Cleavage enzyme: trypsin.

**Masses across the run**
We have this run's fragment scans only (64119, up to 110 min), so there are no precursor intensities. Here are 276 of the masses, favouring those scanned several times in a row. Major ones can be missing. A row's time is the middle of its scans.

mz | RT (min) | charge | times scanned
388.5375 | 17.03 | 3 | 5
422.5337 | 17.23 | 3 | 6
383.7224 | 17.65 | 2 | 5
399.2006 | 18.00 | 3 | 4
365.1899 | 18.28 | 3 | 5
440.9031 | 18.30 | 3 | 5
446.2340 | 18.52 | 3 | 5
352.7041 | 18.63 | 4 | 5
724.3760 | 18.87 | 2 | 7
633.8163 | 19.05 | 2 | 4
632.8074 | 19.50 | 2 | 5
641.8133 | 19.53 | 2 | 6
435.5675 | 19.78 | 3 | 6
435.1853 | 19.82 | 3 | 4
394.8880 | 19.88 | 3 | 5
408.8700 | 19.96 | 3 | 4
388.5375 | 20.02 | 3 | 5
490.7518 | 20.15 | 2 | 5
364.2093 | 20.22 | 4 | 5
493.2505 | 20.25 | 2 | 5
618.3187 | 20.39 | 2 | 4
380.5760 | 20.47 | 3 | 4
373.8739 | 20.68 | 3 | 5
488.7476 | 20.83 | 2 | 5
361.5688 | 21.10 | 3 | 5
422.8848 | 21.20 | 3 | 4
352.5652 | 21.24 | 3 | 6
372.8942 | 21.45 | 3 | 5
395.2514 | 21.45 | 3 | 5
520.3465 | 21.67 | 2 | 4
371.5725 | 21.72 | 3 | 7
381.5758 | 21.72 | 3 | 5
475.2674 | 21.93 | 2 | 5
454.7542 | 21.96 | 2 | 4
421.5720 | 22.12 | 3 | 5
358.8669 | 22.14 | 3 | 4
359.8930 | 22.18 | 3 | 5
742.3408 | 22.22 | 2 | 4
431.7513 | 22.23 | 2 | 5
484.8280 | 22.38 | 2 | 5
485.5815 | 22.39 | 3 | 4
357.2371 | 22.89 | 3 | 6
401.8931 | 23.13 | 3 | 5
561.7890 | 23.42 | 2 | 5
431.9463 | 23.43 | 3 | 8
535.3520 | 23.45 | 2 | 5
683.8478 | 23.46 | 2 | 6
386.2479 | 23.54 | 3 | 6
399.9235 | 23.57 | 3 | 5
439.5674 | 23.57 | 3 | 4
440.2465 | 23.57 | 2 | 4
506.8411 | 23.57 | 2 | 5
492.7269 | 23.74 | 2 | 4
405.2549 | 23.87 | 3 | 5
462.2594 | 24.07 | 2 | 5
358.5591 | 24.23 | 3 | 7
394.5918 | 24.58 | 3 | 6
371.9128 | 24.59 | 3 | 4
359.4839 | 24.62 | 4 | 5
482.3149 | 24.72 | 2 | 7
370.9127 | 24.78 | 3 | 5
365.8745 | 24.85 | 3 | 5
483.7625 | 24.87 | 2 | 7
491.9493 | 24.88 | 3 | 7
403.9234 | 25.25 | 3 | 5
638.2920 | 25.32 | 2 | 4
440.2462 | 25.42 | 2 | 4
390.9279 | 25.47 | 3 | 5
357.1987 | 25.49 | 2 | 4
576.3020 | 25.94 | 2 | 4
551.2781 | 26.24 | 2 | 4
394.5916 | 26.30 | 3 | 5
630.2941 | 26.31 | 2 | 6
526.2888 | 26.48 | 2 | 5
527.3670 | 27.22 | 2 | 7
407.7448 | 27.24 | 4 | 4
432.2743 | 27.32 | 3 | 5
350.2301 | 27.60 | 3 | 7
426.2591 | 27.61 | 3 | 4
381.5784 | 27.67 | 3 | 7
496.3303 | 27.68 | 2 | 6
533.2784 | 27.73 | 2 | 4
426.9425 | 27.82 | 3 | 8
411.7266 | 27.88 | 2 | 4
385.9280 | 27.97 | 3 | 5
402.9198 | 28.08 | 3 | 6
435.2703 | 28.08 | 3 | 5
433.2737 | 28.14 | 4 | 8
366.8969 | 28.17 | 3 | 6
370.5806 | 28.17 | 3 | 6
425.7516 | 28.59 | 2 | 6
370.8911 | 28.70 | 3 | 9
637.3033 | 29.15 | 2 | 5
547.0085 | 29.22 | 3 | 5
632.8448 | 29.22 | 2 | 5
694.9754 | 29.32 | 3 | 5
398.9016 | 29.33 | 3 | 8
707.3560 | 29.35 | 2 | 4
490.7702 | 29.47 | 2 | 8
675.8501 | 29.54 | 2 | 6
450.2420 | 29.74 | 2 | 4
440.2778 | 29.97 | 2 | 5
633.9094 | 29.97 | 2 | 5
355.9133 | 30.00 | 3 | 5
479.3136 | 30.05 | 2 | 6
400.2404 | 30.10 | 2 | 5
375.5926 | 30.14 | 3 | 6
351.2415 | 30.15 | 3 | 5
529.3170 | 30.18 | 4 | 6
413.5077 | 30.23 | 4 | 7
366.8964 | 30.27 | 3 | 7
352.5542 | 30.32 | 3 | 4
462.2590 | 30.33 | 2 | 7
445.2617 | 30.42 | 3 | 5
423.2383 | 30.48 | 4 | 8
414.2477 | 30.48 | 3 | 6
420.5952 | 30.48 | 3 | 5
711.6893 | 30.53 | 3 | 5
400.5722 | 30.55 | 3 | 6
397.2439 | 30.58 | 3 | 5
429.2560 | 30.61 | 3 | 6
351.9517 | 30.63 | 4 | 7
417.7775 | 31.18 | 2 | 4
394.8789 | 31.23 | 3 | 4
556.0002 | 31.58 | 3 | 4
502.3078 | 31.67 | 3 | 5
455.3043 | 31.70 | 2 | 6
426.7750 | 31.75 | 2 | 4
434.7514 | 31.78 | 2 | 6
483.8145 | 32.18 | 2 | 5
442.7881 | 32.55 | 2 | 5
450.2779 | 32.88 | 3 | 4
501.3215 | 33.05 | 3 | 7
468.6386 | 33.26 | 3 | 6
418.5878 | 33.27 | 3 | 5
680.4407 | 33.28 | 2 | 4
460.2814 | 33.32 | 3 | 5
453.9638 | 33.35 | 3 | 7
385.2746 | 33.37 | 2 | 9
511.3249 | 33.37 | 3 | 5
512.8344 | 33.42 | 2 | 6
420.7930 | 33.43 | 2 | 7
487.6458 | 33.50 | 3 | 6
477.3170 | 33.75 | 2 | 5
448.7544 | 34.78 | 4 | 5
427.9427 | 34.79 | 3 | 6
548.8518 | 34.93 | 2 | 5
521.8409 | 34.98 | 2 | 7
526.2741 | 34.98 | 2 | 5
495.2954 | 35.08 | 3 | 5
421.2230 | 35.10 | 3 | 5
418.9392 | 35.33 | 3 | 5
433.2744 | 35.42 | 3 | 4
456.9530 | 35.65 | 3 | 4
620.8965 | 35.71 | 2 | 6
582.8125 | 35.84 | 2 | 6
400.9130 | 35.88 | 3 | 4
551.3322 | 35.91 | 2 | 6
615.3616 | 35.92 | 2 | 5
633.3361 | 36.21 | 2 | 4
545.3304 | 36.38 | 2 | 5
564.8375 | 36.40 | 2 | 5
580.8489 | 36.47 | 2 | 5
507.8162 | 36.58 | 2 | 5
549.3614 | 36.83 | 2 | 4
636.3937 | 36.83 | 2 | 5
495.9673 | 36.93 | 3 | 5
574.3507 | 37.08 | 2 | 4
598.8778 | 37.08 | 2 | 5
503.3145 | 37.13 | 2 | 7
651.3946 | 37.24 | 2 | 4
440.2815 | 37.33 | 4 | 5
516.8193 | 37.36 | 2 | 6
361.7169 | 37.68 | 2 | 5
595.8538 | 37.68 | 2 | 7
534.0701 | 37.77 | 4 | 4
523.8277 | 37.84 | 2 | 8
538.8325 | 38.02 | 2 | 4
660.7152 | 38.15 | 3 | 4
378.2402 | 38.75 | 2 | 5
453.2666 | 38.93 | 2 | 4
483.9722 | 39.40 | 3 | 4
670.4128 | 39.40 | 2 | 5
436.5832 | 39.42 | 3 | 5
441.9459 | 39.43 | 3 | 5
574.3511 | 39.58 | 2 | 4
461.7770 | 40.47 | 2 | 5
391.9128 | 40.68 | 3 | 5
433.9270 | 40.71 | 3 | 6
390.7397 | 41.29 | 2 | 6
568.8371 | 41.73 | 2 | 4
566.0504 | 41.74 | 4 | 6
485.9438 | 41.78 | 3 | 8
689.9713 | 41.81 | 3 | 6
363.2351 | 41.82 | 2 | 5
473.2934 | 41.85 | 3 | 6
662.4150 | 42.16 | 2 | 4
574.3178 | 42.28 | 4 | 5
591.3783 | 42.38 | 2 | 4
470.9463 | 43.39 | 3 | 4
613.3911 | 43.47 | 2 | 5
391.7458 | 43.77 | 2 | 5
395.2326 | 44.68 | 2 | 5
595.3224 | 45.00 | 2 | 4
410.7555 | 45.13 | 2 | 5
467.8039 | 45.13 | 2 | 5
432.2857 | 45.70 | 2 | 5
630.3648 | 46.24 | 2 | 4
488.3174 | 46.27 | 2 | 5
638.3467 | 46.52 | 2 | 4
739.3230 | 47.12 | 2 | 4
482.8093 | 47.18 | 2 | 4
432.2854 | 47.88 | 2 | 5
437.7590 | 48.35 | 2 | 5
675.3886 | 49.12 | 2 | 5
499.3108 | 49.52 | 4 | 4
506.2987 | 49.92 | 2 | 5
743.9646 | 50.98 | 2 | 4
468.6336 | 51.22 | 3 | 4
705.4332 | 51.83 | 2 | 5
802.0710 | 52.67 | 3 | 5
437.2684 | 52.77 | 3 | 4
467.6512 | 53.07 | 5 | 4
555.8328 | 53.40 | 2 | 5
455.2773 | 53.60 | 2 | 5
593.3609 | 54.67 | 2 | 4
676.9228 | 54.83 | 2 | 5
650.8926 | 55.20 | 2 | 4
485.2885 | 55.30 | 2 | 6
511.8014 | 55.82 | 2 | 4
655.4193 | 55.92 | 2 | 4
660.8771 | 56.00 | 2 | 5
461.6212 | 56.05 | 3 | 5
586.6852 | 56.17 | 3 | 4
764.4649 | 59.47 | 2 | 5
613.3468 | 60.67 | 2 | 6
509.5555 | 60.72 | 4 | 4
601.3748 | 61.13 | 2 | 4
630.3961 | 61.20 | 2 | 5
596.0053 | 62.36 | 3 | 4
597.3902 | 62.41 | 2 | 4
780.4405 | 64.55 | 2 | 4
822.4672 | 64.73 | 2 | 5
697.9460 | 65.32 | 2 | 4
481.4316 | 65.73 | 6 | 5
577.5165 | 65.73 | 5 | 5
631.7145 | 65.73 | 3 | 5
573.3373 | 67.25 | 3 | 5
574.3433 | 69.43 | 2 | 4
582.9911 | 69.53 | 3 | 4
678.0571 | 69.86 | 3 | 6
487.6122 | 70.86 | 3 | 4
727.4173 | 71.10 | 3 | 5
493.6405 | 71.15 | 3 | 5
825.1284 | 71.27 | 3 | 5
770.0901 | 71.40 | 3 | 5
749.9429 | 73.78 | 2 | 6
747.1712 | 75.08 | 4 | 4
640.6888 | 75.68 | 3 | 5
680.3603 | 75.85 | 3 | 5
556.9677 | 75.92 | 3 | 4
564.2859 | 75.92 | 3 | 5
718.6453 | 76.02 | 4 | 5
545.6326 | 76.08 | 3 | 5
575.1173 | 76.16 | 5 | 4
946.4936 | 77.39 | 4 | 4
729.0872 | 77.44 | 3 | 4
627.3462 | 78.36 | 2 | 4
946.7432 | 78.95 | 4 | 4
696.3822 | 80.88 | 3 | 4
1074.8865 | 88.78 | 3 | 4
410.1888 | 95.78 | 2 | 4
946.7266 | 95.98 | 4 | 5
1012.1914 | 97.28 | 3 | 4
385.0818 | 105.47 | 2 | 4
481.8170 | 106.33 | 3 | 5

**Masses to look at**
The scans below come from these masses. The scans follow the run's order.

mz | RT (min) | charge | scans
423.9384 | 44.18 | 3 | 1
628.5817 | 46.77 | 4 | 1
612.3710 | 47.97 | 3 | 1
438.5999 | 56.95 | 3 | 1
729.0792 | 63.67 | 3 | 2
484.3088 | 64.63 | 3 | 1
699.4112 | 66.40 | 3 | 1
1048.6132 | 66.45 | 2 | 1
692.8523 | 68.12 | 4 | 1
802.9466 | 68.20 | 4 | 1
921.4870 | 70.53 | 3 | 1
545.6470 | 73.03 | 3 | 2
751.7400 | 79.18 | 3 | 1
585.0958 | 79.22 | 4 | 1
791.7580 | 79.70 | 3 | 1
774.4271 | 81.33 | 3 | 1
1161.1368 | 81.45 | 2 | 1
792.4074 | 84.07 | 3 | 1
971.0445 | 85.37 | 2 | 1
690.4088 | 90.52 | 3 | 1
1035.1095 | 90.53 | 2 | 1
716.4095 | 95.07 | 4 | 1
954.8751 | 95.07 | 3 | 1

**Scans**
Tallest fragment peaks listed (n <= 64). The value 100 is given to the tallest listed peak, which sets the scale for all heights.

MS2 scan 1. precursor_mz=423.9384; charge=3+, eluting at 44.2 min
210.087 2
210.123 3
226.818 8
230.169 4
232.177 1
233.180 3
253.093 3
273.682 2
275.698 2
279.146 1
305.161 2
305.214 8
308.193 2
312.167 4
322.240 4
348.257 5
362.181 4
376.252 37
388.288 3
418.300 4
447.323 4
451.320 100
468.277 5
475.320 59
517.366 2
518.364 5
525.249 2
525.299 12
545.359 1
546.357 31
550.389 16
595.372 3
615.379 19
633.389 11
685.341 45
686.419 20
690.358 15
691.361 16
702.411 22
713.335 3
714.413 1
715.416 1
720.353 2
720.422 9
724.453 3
Proposed peptides:
* [+304.2071]-AVASSVK[+304.2071]	high, 99%
Fragment annotation:
y1 +K[+304.2071]	451.320
y2 +V	550.389
y2^2+	275.698
y4 +SS	724.453
b1 +[+304.2071]-A	376.252
b2 +V	475.320
b3 +A	546.357
b4 +S	633.389
b5 +S	720.422
b4-H2O	615.379
b5-H2O	702.411
a1	348.257
a2	447.323
a3	518.364
whole tag	305.214

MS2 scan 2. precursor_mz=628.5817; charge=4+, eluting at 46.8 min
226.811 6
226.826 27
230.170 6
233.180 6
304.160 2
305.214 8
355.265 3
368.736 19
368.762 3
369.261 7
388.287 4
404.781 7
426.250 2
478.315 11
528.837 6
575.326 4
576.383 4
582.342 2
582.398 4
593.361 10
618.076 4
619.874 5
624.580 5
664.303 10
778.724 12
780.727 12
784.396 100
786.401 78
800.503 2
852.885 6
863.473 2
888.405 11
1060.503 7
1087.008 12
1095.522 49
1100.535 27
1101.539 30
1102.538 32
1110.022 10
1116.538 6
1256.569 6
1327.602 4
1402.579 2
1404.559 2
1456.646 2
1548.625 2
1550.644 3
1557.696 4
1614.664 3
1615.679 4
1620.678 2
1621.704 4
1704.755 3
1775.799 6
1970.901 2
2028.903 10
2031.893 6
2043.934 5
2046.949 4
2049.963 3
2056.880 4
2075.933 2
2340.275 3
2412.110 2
Proposed peptides: no confident match

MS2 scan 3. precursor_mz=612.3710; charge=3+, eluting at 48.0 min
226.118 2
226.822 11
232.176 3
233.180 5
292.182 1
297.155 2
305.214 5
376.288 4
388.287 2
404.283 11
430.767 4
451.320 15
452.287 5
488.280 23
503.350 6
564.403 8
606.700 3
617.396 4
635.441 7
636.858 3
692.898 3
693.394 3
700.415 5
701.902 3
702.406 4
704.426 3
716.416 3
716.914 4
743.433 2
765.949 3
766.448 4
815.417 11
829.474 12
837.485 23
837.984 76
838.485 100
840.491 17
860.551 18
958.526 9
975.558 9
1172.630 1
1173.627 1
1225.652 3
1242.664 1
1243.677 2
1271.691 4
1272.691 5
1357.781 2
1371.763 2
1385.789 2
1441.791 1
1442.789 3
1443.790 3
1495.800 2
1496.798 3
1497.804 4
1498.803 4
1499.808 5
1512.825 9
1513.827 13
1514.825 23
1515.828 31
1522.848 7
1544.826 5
Proposed peptides:
* [+304.2071]-VVNSRDPQALK[+304.2071]	high, 99%
Fragment annotation:
y1 +K[+304.2071]	451.320
y2 +L	564.403
y3 +A	635.441
y5 +PQ	860.551
y10^2+	716.416
b1 +[+304.2071]-V	404.283
b2 +V	503.350
b3 +N	617.396
b4 +S	704.426
b5^2+ +R	430.767
b6 +D	975.558
b6^2+	488.280
b9 +PQA	1271.691
b10^2+ +L	692.898
b6-NH3	958.526
a1	376.288
parent-NH3^3+	606.700
int PQA	297.155
whole tag	305.214
b10^2+ isotope	693.394
y10^2+ isotope	716.914
b9 isotope	1272.691

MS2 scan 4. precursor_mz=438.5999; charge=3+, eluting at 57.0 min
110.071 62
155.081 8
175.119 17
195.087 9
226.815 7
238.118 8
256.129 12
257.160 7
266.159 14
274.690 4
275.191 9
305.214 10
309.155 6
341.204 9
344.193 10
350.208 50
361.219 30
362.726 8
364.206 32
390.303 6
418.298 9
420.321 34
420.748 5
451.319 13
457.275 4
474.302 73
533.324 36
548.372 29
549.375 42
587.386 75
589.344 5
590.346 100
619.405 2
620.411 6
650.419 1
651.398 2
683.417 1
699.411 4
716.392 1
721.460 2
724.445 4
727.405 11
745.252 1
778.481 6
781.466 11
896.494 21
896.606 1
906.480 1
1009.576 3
Proposed peptides:
* [+304.2071]-IDGHLISVR	high, 99%
Fragment annotation:
y1 +R	175.119
y3 +SV	361.219
y4 +I	474.302
y5 +L	587.386
y6 +H	724.445
y6^2+	362.726
y7 +G	781.466
y8 +D	896.494
b1 +[+304.2071]-I	418.298
b2 +D	533.324
b3 +G	590.346
b4 +H	727.405
b4^2+	364.206
b5^2+ +L	420.748
y2-NH3	257.160
y3-NH3	344.193
y4-NH3	457.275
a1	390.303
a4	699.411
int GH	195.087
H immonium	110.071
whole tag	305.214

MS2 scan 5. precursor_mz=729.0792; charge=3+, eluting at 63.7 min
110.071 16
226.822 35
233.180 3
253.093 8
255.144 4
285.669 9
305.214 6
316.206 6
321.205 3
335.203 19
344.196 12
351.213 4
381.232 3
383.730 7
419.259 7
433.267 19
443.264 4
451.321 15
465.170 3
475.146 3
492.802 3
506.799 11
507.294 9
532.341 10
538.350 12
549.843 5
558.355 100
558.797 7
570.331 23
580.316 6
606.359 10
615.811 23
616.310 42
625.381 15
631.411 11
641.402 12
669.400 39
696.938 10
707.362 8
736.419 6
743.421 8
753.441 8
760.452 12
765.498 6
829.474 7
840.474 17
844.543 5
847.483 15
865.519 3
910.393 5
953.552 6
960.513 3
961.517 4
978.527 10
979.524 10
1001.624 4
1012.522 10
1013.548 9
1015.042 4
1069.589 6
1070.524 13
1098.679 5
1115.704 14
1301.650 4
Proposed peptides:
* [+304.2071]-MAVHPDDPPRPILGLPR	fairly high, 90%
Fragment annotation:
y7	765.498
y10 +PPR	1115.704
y10^2+	558.355
b2 +[+304.2071]-MA	507.294
b3 +V	606.359
b4 +H	743.421
b5 +P	840.474
b7 +DD	1070.524
y2-NH3	255.144
y9-NH3	1001.624
y10-NH3	1098.679
y10-NH3^2+	549.843
int PPR	351.213
int HPDD	465.170
H immonium	110.071
whole tag	305.214
Apparently also in the isolation window: [+304.2071]-NLVESMHDISQSSK[+304.2071], 3+, precursor 728.39. Ions: y1 451.321, b2 532.341, y2 538.350, y3 625.381, b3 631.411, y4 753.441, b4 760.452, b5 847.483, y6 953.552, b6 978.527

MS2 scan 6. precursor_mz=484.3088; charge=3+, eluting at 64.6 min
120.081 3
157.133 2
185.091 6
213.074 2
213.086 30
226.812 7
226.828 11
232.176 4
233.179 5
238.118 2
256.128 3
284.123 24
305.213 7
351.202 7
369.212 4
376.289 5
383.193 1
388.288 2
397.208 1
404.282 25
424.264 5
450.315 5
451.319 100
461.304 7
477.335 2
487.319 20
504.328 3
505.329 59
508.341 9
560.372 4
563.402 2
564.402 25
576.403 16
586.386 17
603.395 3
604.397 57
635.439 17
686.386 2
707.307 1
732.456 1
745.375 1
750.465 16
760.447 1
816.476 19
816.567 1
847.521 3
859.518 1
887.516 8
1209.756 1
Proposed peptides:
* [+304.2071]-VTVPDAIK[+304.2071]	high, 99%
Fragment annotation:
y1 +K[+304.2071]	451.319
y2 +I	564.402
y3 +A	635.439
y4 +D	750.465
y5 +P	847.521
y5^2+	424.264
b1 +[+304.2071]-V	404.282
b2 +T	505.329
b3 +V	604.397
b5 +PD	816.476
b6 +A	887.516
y4-H2O	732.456
b2-H2O	487.319
b3-H2O	586.386
a1	376.289
a2	477.335
a3	576.403
a6	859.518
int PD-CO	185.091
int PD	213.086
int PDA	284.123
int VPDA	383.193
int PDAI	397.208
whole tag	305.213

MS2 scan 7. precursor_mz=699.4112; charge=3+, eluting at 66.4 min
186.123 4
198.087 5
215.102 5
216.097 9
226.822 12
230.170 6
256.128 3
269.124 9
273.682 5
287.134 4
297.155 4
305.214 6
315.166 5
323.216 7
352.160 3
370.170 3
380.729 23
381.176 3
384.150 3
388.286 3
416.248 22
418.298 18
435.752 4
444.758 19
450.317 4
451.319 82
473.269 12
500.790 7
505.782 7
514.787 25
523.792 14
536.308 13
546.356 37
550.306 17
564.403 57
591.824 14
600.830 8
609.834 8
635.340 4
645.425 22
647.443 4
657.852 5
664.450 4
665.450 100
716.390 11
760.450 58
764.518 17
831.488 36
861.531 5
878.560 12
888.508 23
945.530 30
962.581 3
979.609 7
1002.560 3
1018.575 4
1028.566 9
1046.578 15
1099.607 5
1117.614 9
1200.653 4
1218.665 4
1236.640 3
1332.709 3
Proposed peptides:
* [+304.2071]-LQVDAGGTATNVTLK[+304.2071]	high, 99%
Fragment annotation:
y1 +K[+304.2071]	451.319
y2 +L	564.403
y3 +T	665.450
y4 +V	764.518
y5 +N	878.560
y6 +T	979.609
b1 +[+304.2071]-L	418.298
b2 +Q	546.356
b3 +V	645.425
b4 +D	760.450
b5 +A	831.488
b6 +G	888.508
b7 +G	945.530
b8 +T	1046.578
b9 +A	1117.614
b10 +T	1218.665
b11 +N	1332.709
y3-H2O	647.443
y5-NH3	861.531
y6-NH3	962.581
b8-H2O	1028.566
b9-H2O	1099.607
b10-H2O	1200.653
int TN-H2O	198.087
int VD	215.102
int TN	216.097
int ATN-H2O	269.124
int ATN	287.134
int TNV-H2O	297.155
int TNV	315.166
whole tag	305.214

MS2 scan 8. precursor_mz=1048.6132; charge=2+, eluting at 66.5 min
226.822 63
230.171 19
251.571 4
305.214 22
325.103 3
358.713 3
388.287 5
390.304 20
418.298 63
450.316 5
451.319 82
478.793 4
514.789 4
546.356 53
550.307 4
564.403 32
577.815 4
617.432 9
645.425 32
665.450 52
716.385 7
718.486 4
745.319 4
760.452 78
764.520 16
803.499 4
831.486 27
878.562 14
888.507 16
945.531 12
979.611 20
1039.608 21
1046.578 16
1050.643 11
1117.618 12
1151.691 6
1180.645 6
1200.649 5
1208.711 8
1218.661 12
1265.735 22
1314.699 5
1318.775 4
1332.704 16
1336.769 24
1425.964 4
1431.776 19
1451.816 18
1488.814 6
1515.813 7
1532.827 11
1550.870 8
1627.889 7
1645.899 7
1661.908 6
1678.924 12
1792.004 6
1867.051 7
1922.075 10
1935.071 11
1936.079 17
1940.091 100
Same neutral mass as scan 7, at another charge and at about the same time. Recurring here: scan 7's b10, b11, y1, y2, y3, y4, y5 and y6.
Proposed peptides:
* [+304.2071]-LQVDAGGTATNVTLK[+304.2071]	high, 99%
Fragment annotation:
y1 +K[+304.2071]	451.319
y2 +L	564.403
y3 +T	665.450
y4 +V	764.520
y5 +N	878.562
y6 +T	979.611
y7 +A	1050.643
y8 +T	1151.691
y9 +G	1208.711
y10 +G	1265.735
y11 +A	1336.769
y13 +VD	1550.870
y14 +Q	1678.924
b1 +[+304.2071]-L	418.298
b2 +Q	546.356
b3 +V	645.425
b4 +D	760.452
b5 +A	831.486
b6 +G	888.507
b7 +G	945.531
b8 +T	1046.578
b9 +A	1117.618
b10 +T	1218.661
b11 +N	1332.704
b12 +V	1431.776
b13 +T	1532.827
b14 +L	1645.899
y11-H2O	1318.775
y14-NH3	1661.908
b10-H2O	1200.649
b11-H2O	1314.699
b14-H2O	1627.889
a1	390.304
a3	617.432
parent-H2O^2+	1039.608
whole tag	305.214

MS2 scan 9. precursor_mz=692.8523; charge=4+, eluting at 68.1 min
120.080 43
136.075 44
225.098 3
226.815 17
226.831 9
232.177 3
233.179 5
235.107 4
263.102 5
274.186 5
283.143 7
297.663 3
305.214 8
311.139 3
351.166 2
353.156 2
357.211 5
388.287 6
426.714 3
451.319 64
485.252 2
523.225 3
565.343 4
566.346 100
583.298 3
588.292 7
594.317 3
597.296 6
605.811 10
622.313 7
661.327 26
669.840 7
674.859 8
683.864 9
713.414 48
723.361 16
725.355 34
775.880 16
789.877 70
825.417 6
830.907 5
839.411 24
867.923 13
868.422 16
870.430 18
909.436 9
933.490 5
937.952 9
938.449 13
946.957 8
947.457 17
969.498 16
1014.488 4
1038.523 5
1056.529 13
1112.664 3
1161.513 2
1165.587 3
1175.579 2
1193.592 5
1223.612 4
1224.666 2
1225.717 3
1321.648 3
Proposed peptides:
* [+304.2071]-D[-18.0106]GYTFVSHQQEVGTGYFDK[+304.2071]	medium, 80%
* another sequence or form	very low, 20%
Fragment annotation:
y1 +K[+304.2071]	451.319
y2 +D	566.346
y3 +F	713.414
y3^2+	357.211
y5 +GY	933.490
b3 +[+304.2071]-D[-18.0106]GY	622.313
b4 +T	723.361
b5 +F	870.430
b6 +V	969.498
b7 +S	1056.529
b8 +H	1193.592
b8^2+	597.296
b9 +Q	1321.648
b9^2+	661.327
b10^2+ +Q	725.355
b11^2+ +E	789.877
b12^2+ +V	839.411
b13^2+ +G	867.923
b15^2+ +TG	946.957
b7-H2O	1038.523
b8-H2O	1175.579
b8-H2O^2+	588.292
b14-H2O^2+	909.436
b15-H2O^2+	937.952
b15-NH3^2+	938.449
a3	594.317
a8	1165.587
int SH	225.098
int FD-CO	235.107
int FD	263.102
int YF-CO	283.143
int YF	311.139
int SHQ	353.156
int HQQE	523.225
F immonium	120.080
Y immonium	136.075
whole tag	305.214
b13^2+ isotope	868.422
b15^2+ isotope	947.457

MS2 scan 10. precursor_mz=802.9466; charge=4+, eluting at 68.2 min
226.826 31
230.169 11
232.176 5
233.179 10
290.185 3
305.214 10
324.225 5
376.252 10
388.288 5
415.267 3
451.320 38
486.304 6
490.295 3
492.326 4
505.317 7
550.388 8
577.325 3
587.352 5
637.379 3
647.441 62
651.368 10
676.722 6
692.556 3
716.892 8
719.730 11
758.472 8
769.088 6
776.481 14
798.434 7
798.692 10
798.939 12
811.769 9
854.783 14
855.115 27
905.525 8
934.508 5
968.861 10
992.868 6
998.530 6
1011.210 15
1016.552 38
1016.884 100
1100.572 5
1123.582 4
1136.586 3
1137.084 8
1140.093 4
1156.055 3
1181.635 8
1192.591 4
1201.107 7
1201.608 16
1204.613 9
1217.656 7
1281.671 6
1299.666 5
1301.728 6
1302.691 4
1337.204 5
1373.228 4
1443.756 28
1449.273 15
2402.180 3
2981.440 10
Proposed peptides:
* [+304.2071]-ANSK[+304.2071]YEMYK[+304.2071]EFEEPVK[+304.2071]	high, 99%
Fragment annotation:
y1 +K[+304.2071]	451.320
y2 +V	550.388
y3 +P	647.441
y3^2+	324.225
y4 +E	776.481
y5 +E	905.525
y7 +EF	1181.635
y12^2+	1100.572
b1 +[+304.2071]-A	376.252
b2 +N	490.295
b3 +S	577.325
b4^2+ +K[+304.2071]	505.317
b6 +YE	1301.728
b6^2+	651.368
b7^2+ +M	716.892
b9^3+ +YK[+304.2071]	676.722
b10^3+ +E	719.730
b12^3+ +FE	811.769
b13^2+ +E	1281.671
b13^3+	854.783
y4-H2O	758.472
parent-NH3^4+	798.692
whole tag	305.214
parent-NH3^4+ isotope	798.939
b13^3+ isotope	855.115

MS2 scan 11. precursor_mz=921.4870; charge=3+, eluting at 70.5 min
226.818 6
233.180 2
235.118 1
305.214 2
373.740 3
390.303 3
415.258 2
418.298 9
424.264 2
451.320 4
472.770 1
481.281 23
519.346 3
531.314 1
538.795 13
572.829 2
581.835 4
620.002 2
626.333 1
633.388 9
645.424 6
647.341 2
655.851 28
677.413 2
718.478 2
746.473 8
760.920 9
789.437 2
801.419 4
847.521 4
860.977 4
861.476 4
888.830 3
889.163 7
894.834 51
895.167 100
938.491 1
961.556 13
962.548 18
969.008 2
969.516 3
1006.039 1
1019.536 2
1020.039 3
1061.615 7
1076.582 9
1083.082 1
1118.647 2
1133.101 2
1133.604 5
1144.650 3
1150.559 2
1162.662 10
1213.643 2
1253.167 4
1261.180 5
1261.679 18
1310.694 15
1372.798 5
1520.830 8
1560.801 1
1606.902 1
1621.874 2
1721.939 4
Proposed peptides: no reliable match

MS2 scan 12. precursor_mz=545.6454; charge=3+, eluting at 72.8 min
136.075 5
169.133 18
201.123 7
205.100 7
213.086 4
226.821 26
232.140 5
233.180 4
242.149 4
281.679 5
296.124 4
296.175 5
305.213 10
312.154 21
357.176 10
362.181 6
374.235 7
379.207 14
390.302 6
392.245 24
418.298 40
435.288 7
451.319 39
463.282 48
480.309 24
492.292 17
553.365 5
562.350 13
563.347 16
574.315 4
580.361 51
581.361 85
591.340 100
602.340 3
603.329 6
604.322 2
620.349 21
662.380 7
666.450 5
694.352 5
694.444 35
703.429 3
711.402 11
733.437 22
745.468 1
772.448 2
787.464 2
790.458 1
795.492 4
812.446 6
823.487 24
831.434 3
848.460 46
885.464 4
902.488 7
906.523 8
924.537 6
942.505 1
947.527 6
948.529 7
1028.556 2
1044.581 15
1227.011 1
Proposed peptides:
* [+304.2071]-SAQPVDIQIFGR	high, 99%
Fragment annotation:
y2 +GR	232.140
y3 +F	379.207
y4 +I	492.292
y5 +Q	620.349
y6 +I	733.437
y7 +D	848.460
y8 +V	947.527
y9 +P	1044.581
b1 +[+304.2071]-S	392.245
b2 +A	463.282
b3 +Q	591.340
b5 +PV	787.464
b6 +D	902.488
y3-NH3	362.181
y5-NH3	603.329
y7-NH3	831.434
b3-NH3	574.315
b6-NH3	885.464
a2	435.288
a3	563.347
int IQ	242.149
int PVD	312.154
int DIQ	357.176
whole tag	305.213
y8 isotope	948.529
Apparently also in the isolation window: [+304.2071]-LYIETMEK[+304.2071], 3+, precursor 545.65. Ions: y1 451.319, y2 580.361, b2 581.361, b3 694.444, y3 711.402, y4 812.446, b4 823.487, b5 924.537

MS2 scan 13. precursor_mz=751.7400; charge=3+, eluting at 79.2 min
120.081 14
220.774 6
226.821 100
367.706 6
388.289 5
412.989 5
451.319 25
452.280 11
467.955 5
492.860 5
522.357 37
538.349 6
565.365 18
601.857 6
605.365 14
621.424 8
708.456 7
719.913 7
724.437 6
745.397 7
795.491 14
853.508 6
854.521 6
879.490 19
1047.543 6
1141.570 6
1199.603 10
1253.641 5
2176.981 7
Proposed peptides:
* [+304.2071]-FIGQEFDGM[+15.9949]ISSVAK[+304.2071]	high, 99%
Fragment annotation:
y1 +K[+304.2071]	451.319
y2 +A	522.357
y3 +V	621.424
y4 +S	708.456
y5 +S	795.491
b1 +[+304.2071]-F	452.280
b2 +I	565.365
b5 +GQE	879.490
F immonium	120.081

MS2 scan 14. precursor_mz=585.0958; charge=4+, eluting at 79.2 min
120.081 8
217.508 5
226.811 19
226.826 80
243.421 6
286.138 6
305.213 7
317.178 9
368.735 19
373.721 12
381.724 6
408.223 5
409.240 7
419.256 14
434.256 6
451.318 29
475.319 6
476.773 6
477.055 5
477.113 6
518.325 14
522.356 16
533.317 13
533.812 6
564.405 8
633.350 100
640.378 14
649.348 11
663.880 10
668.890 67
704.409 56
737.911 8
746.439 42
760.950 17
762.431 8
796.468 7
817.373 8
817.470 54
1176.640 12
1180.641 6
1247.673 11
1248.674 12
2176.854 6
Proposed peptides:
* [+304.2071]-NVDLALAGITITDERK[+304.2071]	high, 99%
Fragment annotation:
y1 +K[+304.2071]	451.318
y3^2+ +ER	368.735
y5^2+ +TD	476.773
y6^2+ +I	533.317
y8^2+ +IT	640.378
y9^2+ +G	668.890
y10^2+ +A	704.409
y11^2+ +L	760.950
y12^2+ +A	796.468
b1 +[+304.2071]-N	419.256
b2 +V	518.325
b3 +D	633.350
b4 +L	746.439
b5 +A	817.470
whole tag	305.213

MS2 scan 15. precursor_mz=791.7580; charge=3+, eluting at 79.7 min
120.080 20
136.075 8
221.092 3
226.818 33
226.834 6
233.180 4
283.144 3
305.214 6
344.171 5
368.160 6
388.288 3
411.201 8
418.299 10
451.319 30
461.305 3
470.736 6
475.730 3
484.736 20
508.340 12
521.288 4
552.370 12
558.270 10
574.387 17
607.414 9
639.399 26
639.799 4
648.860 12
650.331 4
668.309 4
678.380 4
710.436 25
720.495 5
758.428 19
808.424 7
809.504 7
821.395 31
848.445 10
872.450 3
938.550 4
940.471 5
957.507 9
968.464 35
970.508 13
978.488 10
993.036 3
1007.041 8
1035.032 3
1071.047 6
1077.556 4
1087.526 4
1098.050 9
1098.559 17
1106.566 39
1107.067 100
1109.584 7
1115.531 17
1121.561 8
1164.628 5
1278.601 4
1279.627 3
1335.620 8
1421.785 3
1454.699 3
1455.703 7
Proposed peptides:
* [+304.2071]-IMENGVEGIRPDQLGVWR	fairly high, 90%
Fragment annotation:
y6	758.428
y8 +PD	970.508
y11^2+ +GIR	648.860
y15^2+	848.445
y17^2+ +ME	978.488
b1 +[+304.2071]-I	418.299
b3 +ME	678.380
b7	1077.556
b12^2+	808.424
b13^2+ +Q	872.450
b15^2+ +LG	957.507
b16^2+ +V	1007.041
y2-NH3	344.171
y9-NH3	1109.584
whole tag	305.214
Apparently also in the isolation window: [+304.2071]-SEEGNFFYGVEVASTK[+304.2071], 3+, precursor 791.41. Ions: y1 451.319, b2 521.288, y2 552.370, y3 639.399, b3 650.331, y4 710.436, y5 809.504, b5 821.395, y6 938.550, b6 968.464, b7 1115.531, b8 1278.601, b9 1335.620

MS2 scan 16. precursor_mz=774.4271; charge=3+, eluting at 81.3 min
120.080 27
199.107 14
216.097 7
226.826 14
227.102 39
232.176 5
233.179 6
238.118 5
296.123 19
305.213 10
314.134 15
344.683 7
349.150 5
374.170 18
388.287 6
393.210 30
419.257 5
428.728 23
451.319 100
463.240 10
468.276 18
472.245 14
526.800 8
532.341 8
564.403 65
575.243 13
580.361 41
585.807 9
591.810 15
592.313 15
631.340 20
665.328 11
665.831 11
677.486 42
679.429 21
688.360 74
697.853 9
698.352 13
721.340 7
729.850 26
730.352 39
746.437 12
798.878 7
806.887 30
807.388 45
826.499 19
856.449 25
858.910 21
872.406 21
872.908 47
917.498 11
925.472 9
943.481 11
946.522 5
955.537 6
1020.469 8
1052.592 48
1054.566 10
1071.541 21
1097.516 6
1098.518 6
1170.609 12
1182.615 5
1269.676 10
Proposed peptides:
* [+304.2071]-YYGPASQVVPEFVEK[+304.2071]	high, 99%
Fragment annotation:
y1 +K[+304.2071]	451.319
y2 +E	580.361
y3 +V	679.429
y4 +F	826.499
y5 +E	955.537
y6 +P	1052.592
y6^2+	526.800
b1 +[+304.2071]-Y	468.276
b2 +Y	631.340
b3 +G	688.360
b5 +PA	856.449
b6 +S	943.481
b7 +Q	1071.541
b8 +V	1170.609
b9 +V	1269.676
b6-H2O	925.472
int PEF	374.170
F immonium	120.080
whole tag	305.213

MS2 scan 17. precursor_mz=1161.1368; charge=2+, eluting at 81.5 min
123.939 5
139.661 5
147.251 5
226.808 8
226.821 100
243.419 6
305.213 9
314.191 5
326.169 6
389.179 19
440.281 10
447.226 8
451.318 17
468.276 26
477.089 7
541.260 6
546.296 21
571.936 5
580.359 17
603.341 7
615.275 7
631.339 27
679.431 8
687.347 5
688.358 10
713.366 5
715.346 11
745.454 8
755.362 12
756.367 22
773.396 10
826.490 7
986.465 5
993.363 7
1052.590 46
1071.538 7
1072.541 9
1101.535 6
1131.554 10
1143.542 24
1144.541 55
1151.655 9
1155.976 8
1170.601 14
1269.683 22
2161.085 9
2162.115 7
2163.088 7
Same neutral mass as scan 16, at another charge and at about the same time. Shared peaks include that scan's b7, b8, b9, y1, y2, y3, y4 and y6.
Proposed peptides:
* [+304.2071]-YYGPASQVVPEFVEK[+304.2071]	high, 99%
Fragment annotation:
y1 +K[+304.2071]	451.318
y2 +E	580.359
y3 +V	679.431
y4 +F	826.490
y6 +PE	1052.590
y7 +V	1151.655
b1 +[+304.2071]-Y	468.276
b2 +Y	631.339
b3 +G	688.358
b7	1071.538
b8 +V	1170.601
b9 +V	1269.683
a1	440.281
a2	603.341
int VPE	326.169
int YGPA	389.179
whole tag	305.213
b7 isotope	1072.541

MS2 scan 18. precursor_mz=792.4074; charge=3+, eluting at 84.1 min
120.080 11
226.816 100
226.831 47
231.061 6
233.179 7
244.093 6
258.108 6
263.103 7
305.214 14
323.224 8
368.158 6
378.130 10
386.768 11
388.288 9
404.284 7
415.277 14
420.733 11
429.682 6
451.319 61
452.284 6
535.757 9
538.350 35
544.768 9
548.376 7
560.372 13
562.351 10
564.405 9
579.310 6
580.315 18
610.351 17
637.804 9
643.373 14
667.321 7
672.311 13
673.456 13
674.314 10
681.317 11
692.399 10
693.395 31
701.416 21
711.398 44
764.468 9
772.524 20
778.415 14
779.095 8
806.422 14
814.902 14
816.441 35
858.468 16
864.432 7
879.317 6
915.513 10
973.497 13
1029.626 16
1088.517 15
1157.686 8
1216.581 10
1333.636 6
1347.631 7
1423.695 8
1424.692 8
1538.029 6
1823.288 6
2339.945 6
Proposed peptides:
* [+304.2071]-FSATFDDQMLVDYSK[+304.2071]	high, 99%
Fragment annotation:
y1 +K[+304.2071]	451.319
y2 +S	538.350
y3 +Y	701.416
y4 +D	816.441
y5 +V	915.513
y7^2+ +ML	580.315
b1 +[+304.2071]-F	452.284
b3 +SA	610.351
b4 +T	711.398
b5 +F	858.468
b6 +D	973.497
b7 +D	1088.517
b8 +Q	1216.581
b9 +M	1347.631
b4-H2O	693.395
int FDD	378.130
F immonium	120.080
whole tag	305.214

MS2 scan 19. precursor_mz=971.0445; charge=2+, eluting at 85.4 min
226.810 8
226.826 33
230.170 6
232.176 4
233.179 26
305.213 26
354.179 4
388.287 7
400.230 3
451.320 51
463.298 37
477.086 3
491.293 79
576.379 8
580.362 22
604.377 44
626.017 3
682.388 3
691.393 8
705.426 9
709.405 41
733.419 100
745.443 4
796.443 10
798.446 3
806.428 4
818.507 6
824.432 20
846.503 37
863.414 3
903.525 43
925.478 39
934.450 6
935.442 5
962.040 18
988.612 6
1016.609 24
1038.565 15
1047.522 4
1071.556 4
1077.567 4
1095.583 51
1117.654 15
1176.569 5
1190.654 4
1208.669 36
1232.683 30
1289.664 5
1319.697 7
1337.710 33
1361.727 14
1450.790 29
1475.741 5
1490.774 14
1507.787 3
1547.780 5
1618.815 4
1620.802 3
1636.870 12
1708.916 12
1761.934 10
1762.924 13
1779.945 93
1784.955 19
Proposed peptides:
* [+304.2071]-WLELGLTDEEK[+304.2071]	high, 99%
Fragment annotation:
y1 +K[+304.2071]	451.320
y2 +E	580.362
y3 +E	709.405
y4 +D	824.432
y5 +T	925.478
y6 +L	1038.565
y7 +G	1095.583
y8 +L	1208.669
y9 +E	1337.710
y10 +L	1450.790
b1 +[+304.2071]-W	491.293
b2 +L	604.377
b3 +E	733.419
b4 +L	846.503
b5 +G	903.525
b6 +L	1016.609
b7 +T	1117.654
b8 +D	1232.683
b9 +E	1361.727
b10 +E	1490.774
y3-H2O	691.393
y4-H2O	806.428
y7-H2O	1077.567
y8-H2O	1190.654
y9-H2O	1319.697
a1	463.298
a2	576.379
a3	705.426
a4	818.507
a6	988.612
parent-H2O^2+	962.040
whole tag	305.213

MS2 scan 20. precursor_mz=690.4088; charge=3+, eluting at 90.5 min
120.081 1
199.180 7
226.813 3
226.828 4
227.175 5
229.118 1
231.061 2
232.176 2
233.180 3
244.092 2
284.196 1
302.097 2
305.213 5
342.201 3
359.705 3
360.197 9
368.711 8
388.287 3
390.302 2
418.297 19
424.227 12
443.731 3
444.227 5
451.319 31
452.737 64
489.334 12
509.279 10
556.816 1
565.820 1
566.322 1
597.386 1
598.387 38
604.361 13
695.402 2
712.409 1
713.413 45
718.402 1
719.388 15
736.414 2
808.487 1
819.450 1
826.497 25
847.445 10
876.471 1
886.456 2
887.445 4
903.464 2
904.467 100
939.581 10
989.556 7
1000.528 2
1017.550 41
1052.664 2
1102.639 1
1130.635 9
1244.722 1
Proposed peptides:
* [+304.2071]-IADDQGLLLLDFK[+304.2071]	high, 99%
Fragment annotation:
y1 +K[+304.2071]	451.319
y2 +F	598.387
y3 +D	713.413
y4 +L	826.497
y5 +L	939.581
y6 +L	1052.664
b1 +[+304.2071]-I	418.297
b2 +A	489.334
b3 +D	604.361
b4 +D	719.388
b5 +Q	847.445
b6 +G	904.467
b7 +L	1017.550
b8 +L	1130.635
y3-H2O	695.402
y4-H2O	808.487
b6-H2O	886.456
b6-NH3	887.445
b7-NH3	1000.528
a1	390.302
a5	819.450
a6	876.471
a7	989.556
a8	1102.639
int LL-CO	199.180
int LL	227.175
int LD	229.118
int DD	231.061
int DQ	244.092
int GLL	284.196
int ADD	302.097
int LLD	342.201
F immonium	120.081
whole tag	305.213

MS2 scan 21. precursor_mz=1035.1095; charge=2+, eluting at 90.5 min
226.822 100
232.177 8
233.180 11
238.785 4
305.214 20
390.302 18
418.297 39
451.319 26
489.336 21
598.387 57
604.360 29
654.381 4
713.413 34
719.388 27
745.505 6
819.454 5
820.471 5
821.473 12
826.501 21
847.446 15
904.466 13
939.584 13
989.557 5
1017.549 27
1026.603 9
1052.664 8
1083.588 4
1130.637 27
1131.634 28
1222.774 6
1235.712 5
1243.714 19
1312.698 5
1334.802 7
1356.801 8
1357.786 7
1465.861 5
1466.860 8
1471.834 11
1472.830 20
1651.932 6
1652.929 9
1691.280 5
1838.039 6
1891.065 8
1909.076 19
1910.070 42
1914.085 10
Same neutral mass as scan 20, in a different charge state and at about the same time. The peaks in common include that scan's b7, b8, y1, y2, y3, y4, y5 and y6.
Proposed peptides:
* [+304.2071]-IADDQGLLLLDFK[+304.2071]	high, 99%
Fragment annotation:
y1 +K[+304.2071]	451.319
y2 +F	598.387
y3 +D	713.413
y4 +L	826.501
y5 +L	939.584
y6 +L	1052.664
y8 +GL	1222.774
y10 +DQ	1465.861
y12 +AD	1651.932
b1 +[+304.2071]-I	418.297
b2 +A	489.336
b3 +D	604.360
b4 +D	719.388
b5 +Q	847.446
b6 +G	904.466
b7 +L	1017.549
b8 +L	1130.637
b9 +L	1243.714
b10 +L	1356.801
b11 +D	1471.834
a1	390.302
a5	819.454
a7	989.557
parent-NH3^2+	1026.603
whole tag	305.214
b8 isotope	1131.634
y10 isotope	1466.860
b11 isotope	1472.830
y12 isotope	1652.929

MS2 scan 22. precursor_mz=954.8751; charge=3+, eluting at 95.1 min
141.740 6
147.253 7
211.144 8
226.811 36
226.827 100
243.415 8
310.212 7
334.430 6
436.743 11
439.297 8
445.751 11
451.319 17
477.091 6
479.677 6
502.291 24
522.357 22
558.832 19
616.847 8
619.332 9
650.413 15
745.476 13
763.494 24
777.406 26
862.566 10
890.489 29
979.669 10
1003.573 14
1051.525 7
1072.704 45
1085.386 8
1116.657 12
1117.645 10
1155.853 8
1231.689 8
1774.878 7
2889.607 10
Proposed peptides:
* [+304.2071]-ANEGTLLLDEIGEMPLVLQAK[+304.2071]	high, 99%
Fragment annotation:
y1 +K[+304.2071]	451.319
y2 +A	522.357
y3 +Q	650.413
y4 +L	763.494
y5 +V	862.566
y7 +PL	1072.704
b3 +[+304.2071]-ANE	619.332
b5 +GT	777.406
b6 +L	890.489
b7 +L	1003.573
b8 +L	1116.657
b9 +D	1231.689
int PL	211.144
int PLV	310.212

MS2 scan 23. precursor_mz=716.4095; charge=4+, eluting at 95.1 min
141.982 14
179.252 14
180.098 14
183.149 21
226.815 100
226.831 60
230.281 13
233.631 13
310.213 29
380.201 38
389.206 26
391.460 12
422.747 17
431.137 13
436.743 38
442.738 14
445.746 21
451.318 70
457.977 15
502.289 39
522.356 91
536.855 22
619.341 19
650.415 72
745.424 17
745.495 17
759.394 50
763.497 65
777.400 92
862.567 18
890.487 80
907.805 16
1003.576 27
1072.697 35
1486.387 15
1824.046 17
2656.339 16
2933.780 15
Same neutral mass as scan 22, at another charge and at about the same time. Recurring here: that scan's b6, b7, y1, y2, y3, y4, y5 and y7.
Proposed peptides:
* [+304.2071]-ANEGTLLLDEIGEMPLVLQAK[+304.2071]	high, 99%
Fragment annotation:
y1 +K[+304.2071]	451.318
y2 +A	522.356
y3 +Q	650.415
y4 +L	763.497
y5 +V	862.567
y7 +PL	1072.697
y7^2+	536.855
b3 +[+304.2071]-ANE	619.341
b5 +GT	777.400
b6 +L	890.487
b7 +L	1003.576
b5-H2O	759.394
int PLV	310.213

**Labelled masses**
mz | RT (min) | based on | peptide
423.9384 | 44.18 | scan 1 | [+304.2071]-AVASSVK[+304.2071]
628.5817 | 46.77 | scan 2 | unknown
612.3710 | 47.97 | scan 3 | [+304.2071]-VVNSRDPQALK[+304.2071]
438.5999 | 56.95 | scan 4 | [+304.2071]-IDGHLISVR
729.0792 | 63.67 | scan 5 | [+304.2071]-MAVHPDDPPRPILGLPR
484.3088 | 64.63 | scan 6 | [+304.2071]-VTVPDAIK[+304.2071]
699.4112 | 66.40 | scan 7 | [+304.2071]-LQVDAGGTATNVTLK[+304.2071]
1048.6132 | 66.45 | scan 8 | [+304.2071]-LQVDAGGTATNVTLK[+304.2071]
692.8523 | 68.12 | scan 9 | [+304.2071]-D[-18.0106]GYTFVSHQQEVGTGYFDK[+304.2071] (uncertain)
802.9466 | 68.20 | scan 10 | [+304.2071]-ANSK[+304.2071]YEMYK[+304.2071]EFEEPVK[+304.2071]
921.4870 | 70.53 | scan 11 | unknown
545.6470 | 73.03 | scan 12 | [+304.2071]-SAQPVDIQIFGR
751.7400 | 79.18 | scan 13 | [+304.2071]-FIGQEFDGM[+15.9949]ISSVAK[+304.2071]
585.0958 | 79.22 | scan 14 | [+304.2071]-NVDLALAGITITDERK[+304.2071]
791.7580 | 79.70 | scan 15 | [+304.2071]-IMENGVEGIRPDQLGVWR
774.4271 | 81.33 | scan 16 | [+304.2071]-YYGPASQVVPEFVEK[+304.2071]
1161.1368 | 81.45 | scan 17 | [+304.2071]-YYGPASQVVPEFVEK[+304.2071]
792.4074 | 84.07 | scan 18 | [+304.2071]-FSATFDDQMLVDYSK[+304.2071]
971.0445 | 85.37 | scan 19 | [+304.2071]-WLELGLTDEEK[+304.2071]
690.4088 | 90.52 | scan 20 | [+304.2071]-IADDQGLLLLDFK[+304.2071]
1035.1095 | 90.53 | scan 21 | [+304.2071]-IADDQGLLLLDFK[+304.2071]
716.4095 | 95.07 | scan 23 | [+304.2071]-ANEGTLLLDEIGEMPLVLQAK[+304.2071]
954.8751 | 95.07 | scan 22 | [+304.2071]-ANEGTLLLDEIGEMPLVLQAK[+304.2071]